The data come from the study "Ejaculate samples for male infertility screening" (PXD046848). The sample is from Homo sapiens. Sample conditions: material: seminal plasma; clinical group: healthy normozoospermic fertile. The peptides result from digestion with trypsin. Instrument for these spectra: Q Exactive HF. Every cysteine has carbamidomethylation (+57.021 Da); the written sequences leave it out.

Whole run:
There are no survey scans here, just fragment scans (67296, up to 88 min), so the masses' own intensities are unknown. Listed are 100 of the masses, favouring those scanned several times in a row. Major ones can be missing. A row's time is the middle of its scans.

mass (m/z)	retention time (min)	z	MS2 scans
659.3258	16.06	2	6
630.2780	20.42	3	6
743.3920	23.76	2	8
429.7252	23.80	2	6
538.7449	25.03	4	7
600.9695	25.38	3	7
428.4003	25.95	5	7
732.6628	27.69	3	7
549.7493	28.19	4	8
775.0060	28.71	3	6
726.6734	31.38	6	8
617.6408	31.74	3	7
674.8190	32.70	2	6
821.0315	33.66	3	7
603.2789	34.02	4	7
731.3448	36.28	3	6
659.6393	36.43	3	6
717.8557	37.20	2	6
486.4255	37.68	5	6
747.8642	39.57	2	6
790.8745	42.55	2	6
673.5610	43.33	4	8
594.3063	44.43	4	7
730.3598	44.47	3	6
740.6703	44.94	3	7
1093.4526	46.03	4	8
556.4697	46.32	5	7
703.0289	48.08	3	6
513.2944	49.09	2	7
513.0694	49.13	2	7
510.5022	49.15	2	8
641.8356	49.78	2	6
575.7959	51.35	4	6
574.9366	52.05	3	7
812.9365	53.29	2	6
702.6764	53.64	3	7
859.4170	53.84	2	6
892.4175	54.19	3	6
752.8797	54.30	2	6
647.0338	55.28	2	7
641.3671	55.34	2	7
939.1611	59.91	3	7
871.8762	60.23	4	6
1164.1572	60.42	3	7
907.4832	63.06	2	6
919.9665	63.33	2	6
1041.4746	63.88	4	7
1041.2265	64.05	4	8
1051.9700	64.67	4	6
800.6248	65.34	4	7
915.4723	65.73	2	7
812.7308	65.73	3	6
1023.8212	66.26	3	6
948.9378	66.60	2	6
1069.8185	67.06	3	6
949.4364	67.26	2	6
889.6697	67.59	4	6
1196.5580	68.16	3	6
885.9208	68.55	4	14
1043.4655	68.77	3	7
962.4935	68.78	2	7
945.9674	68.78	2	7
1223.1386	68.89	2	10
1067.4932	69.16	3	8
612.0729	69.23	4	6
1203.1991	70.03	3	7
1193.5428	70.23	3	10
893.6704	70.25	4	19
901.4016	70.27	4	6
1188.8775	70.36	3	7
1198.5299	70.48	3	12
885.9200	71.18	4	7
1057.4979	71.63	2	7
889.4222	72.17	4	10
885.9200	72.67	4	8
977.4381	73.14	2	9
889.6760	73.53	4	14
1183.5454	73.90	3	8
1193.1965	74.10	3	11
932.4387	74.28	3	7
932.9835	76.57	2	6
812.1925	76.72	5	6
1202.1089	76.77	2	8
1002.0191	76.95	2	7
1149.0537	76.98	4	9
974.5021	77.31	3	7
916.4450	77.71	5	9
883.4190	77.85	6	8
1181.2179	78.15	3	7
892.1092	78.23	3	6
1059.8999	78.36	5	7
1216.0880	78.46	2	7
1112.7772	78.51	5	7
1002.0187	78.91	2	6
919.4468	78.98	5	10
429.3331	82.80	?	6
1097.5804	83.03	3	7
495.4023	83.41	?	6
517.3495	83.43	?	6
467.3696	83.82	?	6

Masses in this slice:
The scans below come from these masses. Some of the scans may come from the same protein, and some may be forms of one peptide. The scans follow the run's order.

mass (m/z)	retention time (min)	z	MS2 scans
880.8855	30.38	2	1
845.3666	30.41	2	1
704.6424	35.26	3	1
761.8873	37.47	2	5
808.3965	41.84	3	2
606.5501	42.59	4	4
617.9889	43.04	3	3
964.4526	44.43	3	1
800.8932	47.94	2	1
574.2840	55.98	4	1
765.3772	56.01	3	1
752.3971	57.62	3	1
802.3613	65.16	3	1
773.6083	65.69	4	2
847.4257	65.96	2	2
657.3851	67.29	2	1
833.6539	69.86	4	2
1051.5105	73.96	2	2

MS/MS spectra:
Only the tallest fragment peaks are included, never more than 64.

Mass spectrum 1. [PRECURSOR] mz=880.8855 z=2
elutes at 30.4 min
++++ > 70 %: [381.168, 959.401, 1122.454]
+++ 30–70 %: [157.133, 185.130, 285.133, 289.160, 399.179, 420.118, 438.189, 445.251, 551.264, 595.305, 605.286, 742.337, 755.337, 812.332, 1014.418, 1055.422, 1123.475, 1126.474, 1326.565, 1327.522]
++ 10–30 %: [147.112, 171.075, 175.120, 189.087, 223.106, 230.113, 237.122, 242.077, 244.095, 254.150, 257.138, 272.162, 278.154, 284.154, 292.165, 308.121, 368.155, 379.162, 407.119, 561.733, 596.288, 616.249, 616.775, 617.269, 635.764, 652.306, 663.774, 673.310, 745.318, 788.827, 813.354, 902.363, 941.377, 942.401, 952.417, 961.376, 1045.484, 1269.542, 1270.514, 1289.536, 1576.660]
Interpretation: ALSYGFYGCHCGVGGR
Estimated confidence: 99%
Source protein: Phospholipase A2, membrane associated (PLA2G2A, P14555)
Peak identities: y1 = 175.120 | y3 = 289.160 | y5 = 445.251 | y6 = 605.286 | y7 = 742.337 | y8 = 902.363 | y9 = 959.401 | y10 = 1122.454 | y10^2+ = 561.733 | y11 = 1269.542 | y12 = 1326.565 | y12^2+ = 663.774 | y13^2+ = 745.318 | y14 = 1576.660 | y14^2+ = 788.827 | b2 = 185.130 | b3 = 272.162 | b3-H2O = 254.150 | a2 = 157.133

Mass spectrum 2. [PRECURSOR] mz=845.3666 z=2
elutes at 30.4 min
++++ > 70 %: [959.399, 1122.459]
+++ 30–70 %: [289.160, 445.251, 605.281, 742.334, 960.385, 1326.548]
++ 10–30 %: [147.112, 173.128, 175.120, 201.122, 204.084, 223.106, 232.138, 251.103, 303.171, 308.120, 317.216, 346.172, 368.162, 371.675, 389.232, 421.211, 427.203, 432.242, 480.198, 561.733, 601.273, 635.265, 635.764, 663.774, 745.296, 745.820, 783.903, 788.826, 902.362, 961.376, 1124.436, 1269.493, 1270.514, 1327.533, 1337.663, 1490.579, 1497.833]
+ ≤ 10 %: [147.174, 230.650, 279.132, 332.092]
Against scan 1, this peptide measures about 71.04 Da lighter. The peaks in common include scan 1's y7, y8, y9, y10, y10^2+, y12, y12^2+ and y14^2+. Moved by the same mass: scan 1's b3 to 201.122 (b2 here).
Interpretation: LSYGFYGCHCGVGGR
Estimated confidence: 99%
Source protein: Phospholipase A2, membrane associated (PLA2G2A, P14555)
Peak identities: y1 = 175.120 | y2 = 232.138 | y3 = 289.160 | y5 = 445.251 | y6 = 605.281 | y7 = 742.334 | y7^2+ = 371.675 | y8 = 902.362 | y9 = 959.399 | y9^2+ = 480.198 | y10 = 1122.459 | y10^2+ = 561.733 | y11^2+ = 635.265 | y12 = 1326.548 | y12^2+ = 663.774 | y13^2+ = 745.296 | y14^2+ = 788.826 | b2 = 201.122 | b4 = 421.211 | b3-H2O = 346.172 | a2 = 173.128 | int SY-CO = 223.106 | int SY = 251.103 | int YGF = 368.162 | y11^2+ 13C = 635.764

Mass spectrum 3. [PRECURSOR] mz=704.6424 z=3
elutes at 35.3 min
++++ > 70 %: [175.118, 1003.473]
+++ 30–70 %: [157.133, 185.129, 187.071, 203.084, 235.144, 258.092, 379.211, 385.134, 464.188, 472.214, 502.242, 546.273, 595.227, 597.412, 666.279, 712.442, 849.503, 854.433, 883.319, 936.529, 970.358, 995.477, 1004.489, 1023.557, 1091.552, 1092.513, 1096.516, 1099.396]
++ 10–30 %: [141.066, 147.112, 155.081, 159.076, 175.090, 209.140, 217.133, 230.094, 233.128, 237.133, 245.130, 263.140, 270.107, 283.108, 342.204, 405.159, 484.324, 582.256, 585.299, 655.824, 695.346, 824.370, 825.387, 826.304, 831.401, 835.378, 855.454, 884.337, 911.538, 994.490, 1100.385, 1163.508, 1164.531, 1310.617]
Interpretation: ALASGGSALDAVESGCAMCER
Estimated confidence: 90%
Source protein: N(4)-(beta-N-acetylglucosaminyl)-L-asparaginase (AGA, P20933)
Peak identities: y1 = 175.118 | y3 = 464.188 | y4 = 595.227 | y5 = 666.279 | y6 = 826.304 | y7 = 883.319 | y8 = 970.358 | y9 = 1099.396 | b2 = 185.129 | a2 = 157.133

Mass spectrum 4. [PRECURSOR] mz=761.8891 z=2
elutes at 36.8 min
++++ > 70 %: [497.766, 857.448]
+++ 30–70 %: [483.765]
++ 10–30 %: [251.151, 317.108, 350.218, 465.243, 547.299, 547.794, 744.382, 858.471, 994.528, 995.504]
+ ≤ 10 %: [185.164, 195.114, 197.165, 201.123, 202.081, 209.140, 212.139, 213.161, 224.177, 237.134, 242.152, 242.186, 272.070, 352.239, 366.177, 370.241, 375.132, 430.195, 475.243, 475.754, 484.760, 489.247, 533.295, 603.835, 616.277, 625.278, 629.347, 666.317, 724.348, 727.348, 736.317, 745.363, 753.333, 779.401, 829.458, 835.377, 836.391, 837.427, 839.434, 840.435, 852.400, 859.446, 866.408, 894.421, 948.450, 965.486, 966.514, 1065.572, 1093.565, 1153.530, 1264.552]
Interpretation: unidentified

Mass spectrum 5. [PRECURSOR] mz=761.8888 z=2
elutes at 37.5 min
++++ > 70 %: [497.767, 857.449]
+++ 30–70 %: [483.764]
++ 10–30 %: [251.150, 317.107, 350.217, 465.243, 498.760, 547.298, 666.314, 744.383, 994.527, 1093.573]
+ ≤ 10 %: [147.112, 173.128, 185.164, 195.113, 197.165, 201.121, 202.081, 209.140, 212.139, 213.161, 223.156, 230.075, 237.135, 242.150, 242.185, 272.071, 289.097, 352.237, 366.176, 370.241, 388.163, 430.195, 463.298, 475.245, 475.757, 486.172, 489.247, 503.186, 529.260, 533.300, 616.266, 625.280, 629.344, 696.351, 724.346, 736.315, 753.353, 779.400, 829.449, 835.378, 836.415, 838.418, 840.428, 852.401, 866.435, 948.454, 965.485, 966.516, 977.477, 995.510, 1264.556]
Interpretation: unknown

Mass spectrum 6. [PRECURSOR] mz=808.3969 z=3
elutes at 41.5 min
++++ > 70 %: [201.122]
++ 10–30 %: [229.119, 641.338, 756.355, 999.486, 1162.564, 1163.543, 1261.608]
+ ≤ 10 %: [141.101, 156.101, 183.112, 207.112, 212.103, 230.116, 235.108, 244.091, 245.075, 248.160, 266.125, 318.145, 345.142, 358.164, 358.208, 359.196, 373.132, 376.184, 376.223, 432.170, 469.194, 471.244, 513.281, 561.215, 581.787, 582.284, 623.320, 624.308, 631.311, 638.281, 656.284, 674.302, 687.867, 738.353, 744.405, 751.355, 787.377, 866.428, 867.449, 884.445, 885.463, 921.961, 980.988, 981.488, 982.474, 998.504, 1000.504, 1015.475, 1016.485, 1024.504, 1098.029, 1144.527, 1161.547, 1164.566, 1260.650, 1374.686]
Interpretation: none found

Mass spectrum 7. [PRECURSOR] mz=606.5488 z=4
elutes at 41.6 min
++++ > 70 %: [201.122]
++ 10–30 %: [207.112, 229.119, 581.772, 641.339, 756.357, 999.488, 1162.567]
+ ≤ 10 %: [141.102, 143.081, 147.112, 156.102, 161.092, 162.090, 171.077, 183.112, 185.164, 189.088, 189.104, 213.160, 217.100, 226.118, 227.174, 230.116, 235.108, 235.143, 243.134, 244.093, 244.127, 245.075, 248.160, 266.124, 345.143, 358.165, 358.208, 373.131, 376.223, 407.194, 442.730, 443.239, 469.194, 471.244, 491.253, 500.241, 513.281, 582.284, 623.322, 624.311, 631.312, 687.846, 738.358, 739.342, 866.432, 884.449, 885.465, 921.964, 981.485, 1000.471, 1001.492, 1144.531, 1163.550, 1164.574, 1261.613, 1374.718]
Interpretation: unknown

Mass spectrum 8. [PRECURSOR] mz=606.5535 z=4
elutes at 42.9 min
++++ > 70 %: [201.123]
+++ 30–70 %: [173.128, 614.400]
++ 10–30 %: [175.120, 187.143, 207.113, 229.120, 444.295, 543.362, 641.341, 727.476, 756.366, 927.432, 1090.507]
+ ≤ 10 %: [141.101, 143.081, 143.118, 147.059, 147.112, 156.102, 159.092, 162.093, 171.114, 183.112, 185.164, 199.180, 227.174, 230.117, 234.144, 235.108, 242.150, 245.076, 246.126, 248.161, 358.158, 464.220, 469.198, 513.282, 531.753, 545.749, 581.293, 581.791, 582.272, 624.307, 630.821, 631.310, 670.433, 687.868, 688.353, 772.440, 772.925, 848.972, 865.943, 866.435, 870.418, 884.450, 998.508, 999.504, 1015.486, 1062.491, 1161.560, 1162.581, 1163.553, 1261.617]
Interpretation: unknown

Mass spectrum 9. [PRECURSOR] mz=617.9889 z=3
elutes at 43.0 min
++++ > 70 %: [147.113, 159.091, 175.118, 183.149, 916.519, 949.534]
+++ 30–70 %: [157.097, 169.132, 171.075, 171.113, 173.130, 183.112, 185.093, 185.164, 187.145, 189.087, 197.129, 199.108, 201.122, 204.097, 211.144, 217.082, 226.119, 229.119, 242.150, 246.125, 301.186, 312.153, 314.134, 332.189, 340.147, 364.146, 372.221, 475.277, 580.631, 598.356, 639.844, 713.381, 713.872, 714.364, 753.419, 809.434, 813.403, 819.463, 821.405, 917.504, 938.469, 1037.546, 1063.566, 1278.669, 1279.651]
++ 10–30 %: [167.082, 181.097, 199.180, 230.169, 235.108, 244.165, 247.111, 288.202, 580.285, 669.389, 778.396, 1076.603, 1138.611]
Interpretation: none found

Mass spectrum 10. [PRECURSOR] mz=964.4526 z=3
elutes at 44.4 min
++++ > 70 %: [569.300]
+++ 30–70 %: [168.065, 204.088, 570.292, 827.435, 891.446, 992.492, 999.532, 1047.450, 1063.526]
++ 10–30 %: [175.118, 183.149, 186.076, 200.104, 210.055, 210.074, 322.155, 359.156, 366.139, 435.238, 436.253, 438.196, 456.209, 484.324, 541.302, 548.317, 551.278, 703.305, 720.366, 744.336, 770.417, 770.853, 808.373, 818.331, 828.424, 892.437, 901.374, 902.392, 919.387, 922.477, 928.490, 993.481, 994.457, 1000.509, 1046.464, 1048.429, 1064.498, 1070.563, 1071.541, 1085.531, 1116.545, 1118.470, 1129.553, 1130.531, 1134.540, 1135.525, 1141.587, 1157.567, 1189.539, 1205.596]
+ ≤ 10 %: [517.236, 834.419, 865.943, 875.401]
Interpretation: VGDSPIPGAGAYADDTAGAAAATGNGDILM[Oxidation]R
Estimated confidence: 99%
Source protein: N(4)-(beta-N-acetylglucosaminyl)-L-asparaginase (AGA, P20933)
Peak identities: y1 = 175.118 | y2 = 322.155 | y3 = 435.238 | y4 = 548.317 | y6 = 720.366 | y7 = 834.419 | y8 = 891.446 | y9 = 992.492 | y10 = 1063.526 | y11 = 1134.540 | y12 = 1205.596 | b4 = 359.156 | b5 = 456.209 | b6 = 569.300 | b11 = 922.477 | b12 = 1085.531 | y4-CH4SO = 484.324 | y7-CH4SO = 770.417 | y8-CH4SO = 827.435 | y9-CH4SO = 928.490 | y11-CH4SO = 1070.563 | y11-H2O = 1116.545 | b5-H2O = 438.196 | b6-H2O = 551.278 | a6 = 541.302 | int AGA = 200.104 | int PIPGA = 436.253

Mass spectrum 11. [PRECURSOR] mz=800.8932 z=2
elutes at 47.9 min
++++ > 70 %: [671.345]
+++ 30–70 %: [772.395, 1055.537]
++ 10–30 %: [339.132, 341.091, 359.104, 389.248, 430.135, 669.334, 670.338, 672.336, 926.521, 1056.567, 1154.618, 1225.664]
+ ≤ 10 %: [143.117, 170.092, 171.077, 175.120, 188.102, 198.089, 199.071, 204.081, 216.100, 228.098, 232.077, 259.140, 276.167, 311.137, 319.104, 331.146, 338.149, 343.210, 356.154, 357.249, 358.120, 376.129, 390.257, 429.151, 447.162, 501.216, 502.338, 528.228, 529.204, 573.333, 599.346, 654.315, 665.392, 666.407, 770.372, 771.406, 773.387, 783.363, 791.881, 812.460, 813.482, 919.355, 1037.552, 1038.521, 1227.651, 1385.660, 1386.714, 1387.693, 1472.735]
Interpretation: QSCAVENFYILTR
Estimated confidence: 99%
Source protein: Prostate and testis expressed protein 2 (PATE2, Q6UY27)
Peak identities: y1 = 175.120 | y2 = 276.167 | y3 = 389.248 | y4 = 502.338 | y5 = 665.392 | y6 = 812.460 | y7 = 926.521 | y8 = 1055.537 | y9 = 1154.618 | y10 = 1225.664 | y12 = 1472.735 | b2 = 216.100 | b3 = 376.129 | b4 = 447.162 | y2-NH3 = 259.140 | y8-H2O = 1037.552 | y8-NH3 = 1038.521 | b2-H2O = 198.089 | b2-NH3 = 199.071 | b3-H2O = 358.120 | b3-NH3 = 359.104 | b4-H2O = 429.151 | b4-NH3 = 430.135 | b5-H2O = 528.228 | b5-NH3 = 529.204 | b8-NH3 = 919.355 | a2 = 188.102 | prec-H2O^2+ = 791.881 | int CAV = 331.146

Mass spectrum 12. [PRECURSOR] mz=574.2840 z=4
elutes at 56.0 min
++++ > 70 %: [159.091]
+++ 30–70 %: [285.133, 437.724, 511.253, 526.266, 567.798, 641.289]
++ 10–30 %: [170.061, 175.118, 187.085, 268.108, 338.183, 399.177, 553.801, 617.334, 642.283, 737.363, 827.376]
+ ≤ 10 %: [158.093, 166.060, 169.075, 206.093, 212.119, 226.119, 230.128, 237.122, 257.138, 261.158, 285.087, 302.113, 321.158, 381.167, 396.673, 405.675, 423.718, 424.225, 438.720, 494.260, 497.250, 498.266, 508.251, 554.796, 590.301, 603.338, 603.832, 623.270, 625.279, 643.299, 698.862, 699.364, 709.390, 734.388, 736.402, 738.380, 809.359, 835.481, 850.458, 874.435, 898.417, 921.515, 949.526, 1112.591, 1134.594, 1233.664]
Interpretation: FHNPQIHFLVYAWDSTYR
Estimated confidence: 99%
Source protein: Cadherin-1 (CDH1, P12830)
Peak identities: y1 = 175.118 | y2 = 338.183 | y4 = 526.266 | y5 = 641.289 | y6 = 827.376 | y7 = 898.417 | b2 = 285.133 | b3 = 399.177 | b6 = 737.363 | b7 = 874.435 | b7^2+ = 437.724 | b8^2+ = 511.253 | b9 = 1134.594 | b9^2+ = 567.798 | b10 = 1233.664 | b10^2+ = 617.334 | b11^2+ = 698.862 | b12^2+ = 734.388 | b14^3+ = 590.301 | y1-NH3 = 158.093 | y2-NH3 = 321.158 | y4-H2O = 508.251 | y5-H2O = 623.270 | y6-H2O = 809.359 | y6-NH3^2+ = 405.675 | b3-H2O = 381.167 | a2 = 257.138 | int PQ = 226.119 | int FL = 261.158 | int WD = 302.113 | imm(W) = 159.091 | b11^2+ 13C = 699.364

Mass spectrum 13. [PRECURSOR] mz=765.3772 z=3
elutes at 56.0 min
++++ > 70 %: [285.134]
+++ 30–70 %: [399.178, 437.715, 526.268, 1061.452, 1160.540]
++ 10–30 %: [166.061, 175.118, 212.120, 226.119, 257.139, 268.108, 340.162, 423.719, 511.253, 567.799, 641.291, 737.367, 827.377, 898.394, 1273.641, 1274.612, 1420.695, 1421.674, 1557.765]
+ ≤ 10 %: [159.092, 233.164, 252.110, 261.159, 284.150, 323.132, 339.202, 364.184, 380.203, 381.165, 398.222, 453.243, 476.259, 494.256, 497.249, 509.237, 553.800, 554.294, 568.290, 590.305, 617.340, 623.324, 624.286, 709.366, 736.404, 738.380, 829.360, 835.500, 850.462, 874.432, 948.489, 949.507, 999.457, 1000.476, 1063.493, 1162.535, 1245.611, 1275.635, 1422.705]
Same neutral mass as scan 12, at another charge and at about the same time. Shared peaks include that scan's b7^2+, b8^2+, b9^2+, b10^2+, y1, y4, y5 and y6.
Interpretation: FHNPQIHFLVYAWDSTYR
Estimated confidence: 99%
Source protein: Cadherin-1 (CDH1, P12830)
Peak identities: y1 = 175.118 | y4 = 526.268 | y5 = 641.291 | y6 = 827.377 | y7 = 898.394 | y8 = 1061.452 | y9 = 1160.540 | y10 = 1273.641 | y11 = 1420.695 | y12 = 1557.765 | y15^2+ = 948.489 | b2 = 285.134 | b3 = 399.178 | b5 = 624.286 | b6 = 737.367 | b7 = 874.432 | b7^2+ = 437.715 | b8^2+ = 511.253 | b9^2+ = 567.799 | b10^2+ = 617.340 | y4-NH3 = 509.237 | b3-H2O = 381.165 | a2 = 257.139 | int PQ = 226.119 | int FL-CO = 233.164 | int HN = 252.110 | int FL = 261.159 | int PQI = 339.202 | int NPQ = 340.162 | int IHF = 398.222 | int NPQI = 453.243 | int PQIH = 476.259 | imm(W) = 159.092

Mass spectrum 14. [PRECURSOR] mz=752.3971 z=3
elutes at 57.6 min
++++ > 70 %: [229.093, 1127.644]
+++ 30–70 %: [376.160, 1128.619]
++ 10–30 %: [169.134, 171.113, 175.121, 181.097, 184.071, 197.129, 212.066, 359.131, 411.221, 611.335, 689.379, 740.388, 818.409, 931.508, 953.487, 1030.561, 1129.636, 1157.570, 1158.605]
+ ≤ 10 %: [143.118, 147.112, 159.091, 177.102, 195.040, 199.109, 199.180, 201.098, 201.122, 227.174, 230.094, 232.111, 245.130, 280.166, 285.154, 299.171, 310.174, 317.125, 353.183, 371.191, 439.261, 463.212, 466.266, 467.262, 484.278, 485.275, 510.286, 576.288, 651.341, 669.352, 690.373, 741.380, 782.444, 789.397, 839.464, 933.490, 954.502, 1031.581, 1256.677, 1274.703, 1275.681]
Interpretation: LGQSVTTIPTVGFNVETVTYK as its M+1 isotope
Estimated confidence: 55%
Close rivals: none of these (45%)
Source protein: ADP-ribosylation factor 6 (ARF6, P62330), if the peptide is right
Peak identities: y1 = 147.112 | y2 = 310.174 | y3 = 411.221 | y4 = 510.286 | y5 = 611.335 | y6 = 740.388 | y7 = 839.464 | y8 = 953.487 | y10 = 1157.570 | y11 = 1256.677 | b2 = 171.113 | b3 = 299.171 | b5 = 485.275 | b5-H2O = 467.262 | b7-H2O = 669.352 | b8-H2O = 782.444 | a2 = 143.118

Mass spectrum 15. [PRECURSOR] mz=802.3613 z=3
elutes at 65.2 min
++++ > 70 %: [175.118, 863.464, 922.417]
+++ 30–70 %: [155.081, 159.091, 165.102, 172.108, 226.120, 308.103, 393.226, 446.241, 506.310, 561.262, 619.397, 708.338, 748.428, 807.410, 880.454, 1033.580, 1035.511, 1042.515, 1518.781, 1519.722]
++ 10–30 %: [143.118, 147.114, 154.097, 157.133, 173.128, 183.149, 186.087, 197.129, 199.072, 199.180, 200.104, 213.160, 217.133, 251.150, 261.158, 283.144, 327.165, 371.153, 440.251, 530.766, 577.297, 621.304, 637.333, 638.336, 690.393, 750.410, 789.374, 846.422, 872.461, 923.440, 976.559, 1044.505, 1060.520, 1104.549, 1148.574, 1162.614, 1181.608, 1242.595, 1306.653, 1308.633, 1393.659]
Interpretation: FCLEGM[Oxidation]EESGSEGLDELIFAR
Estimated confidence: 99%
Source protein: Cytosolic non-specific dipeptidase (CNDP2, Q96KP4)
Peak identities: y1 = 175.118 | y3 = 393.226 | y4 = 506.310 | y5 = 619.397 | y6 = 748.428 | y7 = 863.464 | y8 = 976.559 | y9 = 1033.580 | y10 = 1162.614 | y12 = 1306.653 | b2 = 308.103 | y7-NH3 = 846.422

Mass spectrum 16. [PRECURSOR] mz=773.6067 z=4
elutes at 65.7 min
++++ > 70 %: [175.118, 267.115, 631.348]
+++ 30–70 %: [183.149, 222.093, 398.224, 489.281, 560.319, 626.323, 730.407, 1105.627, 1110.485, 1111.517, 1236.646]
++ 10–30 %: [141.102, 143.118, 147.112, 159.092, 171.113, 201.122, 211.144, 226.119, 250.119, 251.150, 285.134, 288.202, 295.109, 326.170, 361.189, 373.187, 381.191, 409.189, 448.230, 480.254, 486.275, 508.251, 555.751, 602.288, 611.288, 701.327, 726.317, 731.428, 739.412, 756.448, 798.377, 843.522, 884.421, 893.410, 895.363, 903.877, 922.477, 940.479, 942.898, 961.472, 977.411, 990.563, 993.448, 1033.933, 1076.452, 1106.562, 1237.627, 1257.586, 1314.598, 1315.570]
Interpretation: LHFVELGSGPAVCLCHGFPESWYSWR
Estimated confidence: 90%
Source protein: Bifunctional epoxide hydrolase 2 (EPHX2, P34913)
Peak identities: y1 = 175.118 | y3 = 448.230 | y4 = 611.288 | y6 = 884.421 | y8 = 1110.485 | y8^2+ = 555.751 | y9 = 1257.586 | y10 = 1314.598 | y11^2+ = 726.317 | y14^2+ = 942.898 | y25^3+ = 993.448 | b2 = 251.150 | b3 = 398.224 | b5 = 626.323 | b6 = 739.412 | b9 = 940.479 | b9-H2O = 922.477 | int GPA = 226.119 | int VCL = 373.187 | imm(W) = 159.092

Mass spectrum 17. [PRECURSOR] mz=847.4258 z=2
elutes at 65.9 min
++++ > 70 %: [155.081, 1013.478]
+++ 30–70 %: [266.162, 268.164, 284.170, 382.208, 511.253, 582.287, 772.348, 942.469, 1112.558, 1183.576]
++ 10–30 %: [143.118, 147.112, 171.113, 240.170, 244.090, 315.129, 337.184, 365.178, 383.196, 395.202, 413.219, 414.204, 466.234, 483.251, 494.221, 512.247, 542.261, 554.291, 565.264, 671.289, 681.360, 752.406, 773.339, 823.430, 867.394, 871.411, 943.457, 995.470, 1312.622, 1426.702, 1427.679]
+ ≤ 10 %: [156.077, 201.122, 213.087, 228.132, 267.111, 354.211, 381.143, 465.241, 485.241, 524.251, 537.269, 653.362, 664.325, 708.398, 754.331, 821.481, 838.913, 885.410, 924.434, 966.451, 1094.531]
Interpretation: PGINEAVAAVTEEEHK
Estimated confidence: 99%
Source protein: Cytosolic non-specific dipeptidase (CNDP2, Q96KP4)
Peak identities: y1 = 147.112 | y2 = 284.170 | y3 = 413.219 | y4 = 542.261 | y5 = 671.289 | y6 = 772.348 | y7 = 871.411 | y8 = 942.469 | y9 = 1013.478 | y10 = 1112.558 | y11 = 1183.576 | y12 = 1312.622 | y13 = 1426.702 | b2 = 155.081 | b3 = 268.164 | b4 = 382.208 | b5 = 511.253 | b6 = 582.287 | b7 = 681.360 | b8 = 752.406 | b9 = 823.430 | y2-H2O = 266.162 | y3-H2O = 395.202 | y4-H2O = 524.251 | y6-H2O = 754.331 | y8-H2O = 924.434 | y9-H2O = 995.470 | y10-H2O = 1094.531 | b4-NH3 = 365.178 | b5-NH3 = 494.221 | b6-NH3 = 565.264 | b7-NH3 = 664.325 | a3 = 240.170 | a4 = 354.211 | a6 = 554.291 | a7 = 653.362 | prec-NH3^2+ = 838.913 | int GI-CO = 143.118 | int GI = 171.113 | int VT = 201.122 | int IN = 228.132 | int NE = 244.090 | int NEA = 315.129

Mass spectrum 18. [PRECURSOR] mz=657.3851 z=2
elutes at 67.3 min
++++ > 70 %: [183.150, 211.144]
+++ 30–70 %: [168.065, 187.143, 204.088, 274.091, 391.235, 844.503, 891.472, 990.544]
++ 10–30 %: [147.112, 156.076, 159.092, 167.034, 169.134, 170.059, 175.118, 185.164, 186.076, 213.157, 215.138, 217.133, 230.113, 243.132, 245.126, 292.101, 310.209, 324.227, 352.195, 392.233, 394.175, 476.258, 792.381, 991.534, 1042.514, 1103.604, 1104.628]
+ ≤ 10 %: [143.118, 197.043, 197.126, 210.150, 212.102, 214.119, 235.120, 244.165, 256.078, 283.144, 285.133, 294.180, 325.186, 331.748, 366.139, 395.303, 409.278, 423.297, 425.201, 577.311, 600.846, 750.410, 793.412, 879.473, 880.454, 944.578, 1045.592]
Interpretation: LPLVVNTWPFK
Estimated confidence: 99%
Source protein: N(4)-(beta-N-acetylglucosaminyl)-L-asparaginase (AGA, P20933)
Peak identities: y1 = 147.112 | y2 = 294.180 | y3 = 391.235 | y4 = 577.311 | y7 = 891.472 | y8 = 990.544 | y10^2+ = 600.846 | b2 = 211.144 | b3 = 324.227 | b4 = 423.297 | a2 = 183.150 | a4 = 395.303 | int PLVV = 409.278 | imm(W) = 159.092

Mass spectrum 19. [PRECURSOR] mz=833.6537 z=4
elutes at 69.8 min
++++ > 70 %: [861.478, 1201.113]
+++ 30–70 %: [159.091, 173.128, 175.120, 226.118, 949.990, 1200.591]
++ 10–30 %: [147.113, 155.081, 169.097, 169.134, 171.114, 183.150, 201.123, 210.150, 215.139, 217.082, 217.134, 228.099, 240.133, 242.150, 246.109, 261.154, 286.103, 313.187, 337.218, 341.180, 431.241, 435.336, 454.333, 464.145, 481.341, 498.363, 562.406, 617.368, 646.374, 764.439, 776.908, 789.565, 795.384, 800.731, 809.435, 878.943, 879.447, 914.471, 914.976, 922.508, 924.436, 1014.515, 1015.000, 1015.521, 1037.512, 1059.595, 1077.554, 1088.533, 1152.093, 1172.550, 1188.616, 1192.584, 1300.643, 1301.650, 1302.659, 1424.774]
Interpretation: none found

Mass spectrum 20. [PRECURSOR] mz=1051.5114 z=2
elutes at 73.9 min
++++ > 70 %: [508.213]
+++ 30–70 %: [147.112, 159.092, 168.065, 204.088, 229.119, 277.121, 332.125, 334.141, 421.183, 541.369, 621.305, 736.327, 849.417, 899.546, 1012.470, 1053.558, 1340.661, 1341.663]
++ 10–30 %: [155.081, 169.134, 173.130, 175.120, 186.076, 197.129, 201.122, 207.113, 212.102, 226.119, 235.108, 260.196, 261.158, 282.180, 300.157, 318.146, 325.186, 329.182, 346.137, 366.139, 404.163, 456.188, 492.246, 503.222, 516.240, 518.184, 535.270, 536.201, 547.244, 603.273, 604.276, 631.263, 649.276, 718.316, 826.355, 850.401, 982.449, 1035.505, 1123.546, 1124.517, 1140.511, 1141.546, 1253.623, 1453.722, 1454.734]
Interpretation: DSFEGLLSLQYLDLSCNK
Estimated confidence: 99%
Source protein: Leucine-rich repeat-containing protein 37A (LRRC37A, A6NMS7) (or a close relative)
Peak identities: y1 = 147.112 | y2 = 261.158 | y3 = 421.183 | y4 = 508.213 | y5 = 621.305 | y6 = 736.327 | y7 = 849.417 | y8 = 1012.470 | y11 = 1340.661 | y12 = 1453.722 | b5 = 536.201 | b6 = 649.276 | b11 = 1253.623 | y3-NH3 = 404.163 | y5-NH3 = 604.276 | y6-H2O = 718.316 | b3-H2O = 332.125 | b5-H2O = 518.184 | b6-H2O = 631.263 | int EGL = 300.157 | int SLQ = 329.182 | int FEG = 334.141 | int SLQY = 492.246 | y11 13C = 1341.663 | y12 13C = 1454.734

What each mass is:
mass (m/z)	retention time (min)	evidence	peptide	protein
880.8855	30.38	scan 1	ALSYGFYGCHCGVGGR	PLA2G2A
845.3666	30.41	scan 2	LSYGFYGCHCGVGGR	PLA2G2A
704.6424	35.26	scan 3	ALASGGSALDAVESGCAMCER	AGA
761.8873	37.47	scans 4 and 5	unassigned	-
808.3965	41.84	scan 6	unassigned	-
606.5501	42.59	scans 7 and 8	unassigned	-
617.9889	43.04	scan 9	unassigned	-
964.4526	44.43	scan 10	VGDSPIPGAGAYADDTAGAAAATGNGDILM[Oxidation]R	AGA
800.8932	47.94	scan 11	QSCAVENFYILTR	PATE2
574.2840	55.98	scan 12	FHNPQIHFLVYAWDSTYR	CDH1
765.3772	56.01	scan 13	FHNPQIHFLVYAWDSTYR	CDH1
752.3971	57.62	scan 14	LGQSVTTIPTVGFNVETVTYK as its M+1 isotope (uncertain)	ARF6, if the peptide is right
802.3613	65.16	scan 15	FCLEGM[Oxidation]EESGSEGLDELIFAR	CNDP2
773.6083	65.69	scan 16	LHFVELGSGPAVCLCHGFPESWYSWR	EPHX2
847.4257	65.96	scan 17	PGINEAVAAVTEEEHK	CNDP2
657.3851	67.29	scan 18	LPLVVNTWPFK	AGA
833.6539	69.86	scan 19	unassigned	-
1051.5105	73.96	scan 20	DSFEGLLSLQYLDLSCNK	LRRC37A (or a close relative)

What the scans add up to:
- Scans 1 and 2: 2 peptides of Phospholipase A2, membrane associated (PLA2G2A, P14555). These scans cover residues 38-53 of its 144 residues.
- Scans 3, 10 and 18: 3 peptides of N(4)-(beta-N-acetylglucosaminyl)-L-asparaginase (AGA, P20933). These scans cover residues 27-37, 46-66 and 235-265 of its 346 residues.
- Scans 15 and 17: 2 peptides of Cytosolic non-specific dipeptidase (CNDP2, Q96KP4). These scans cover residues 160-180 and 260-275 of its 475 residues.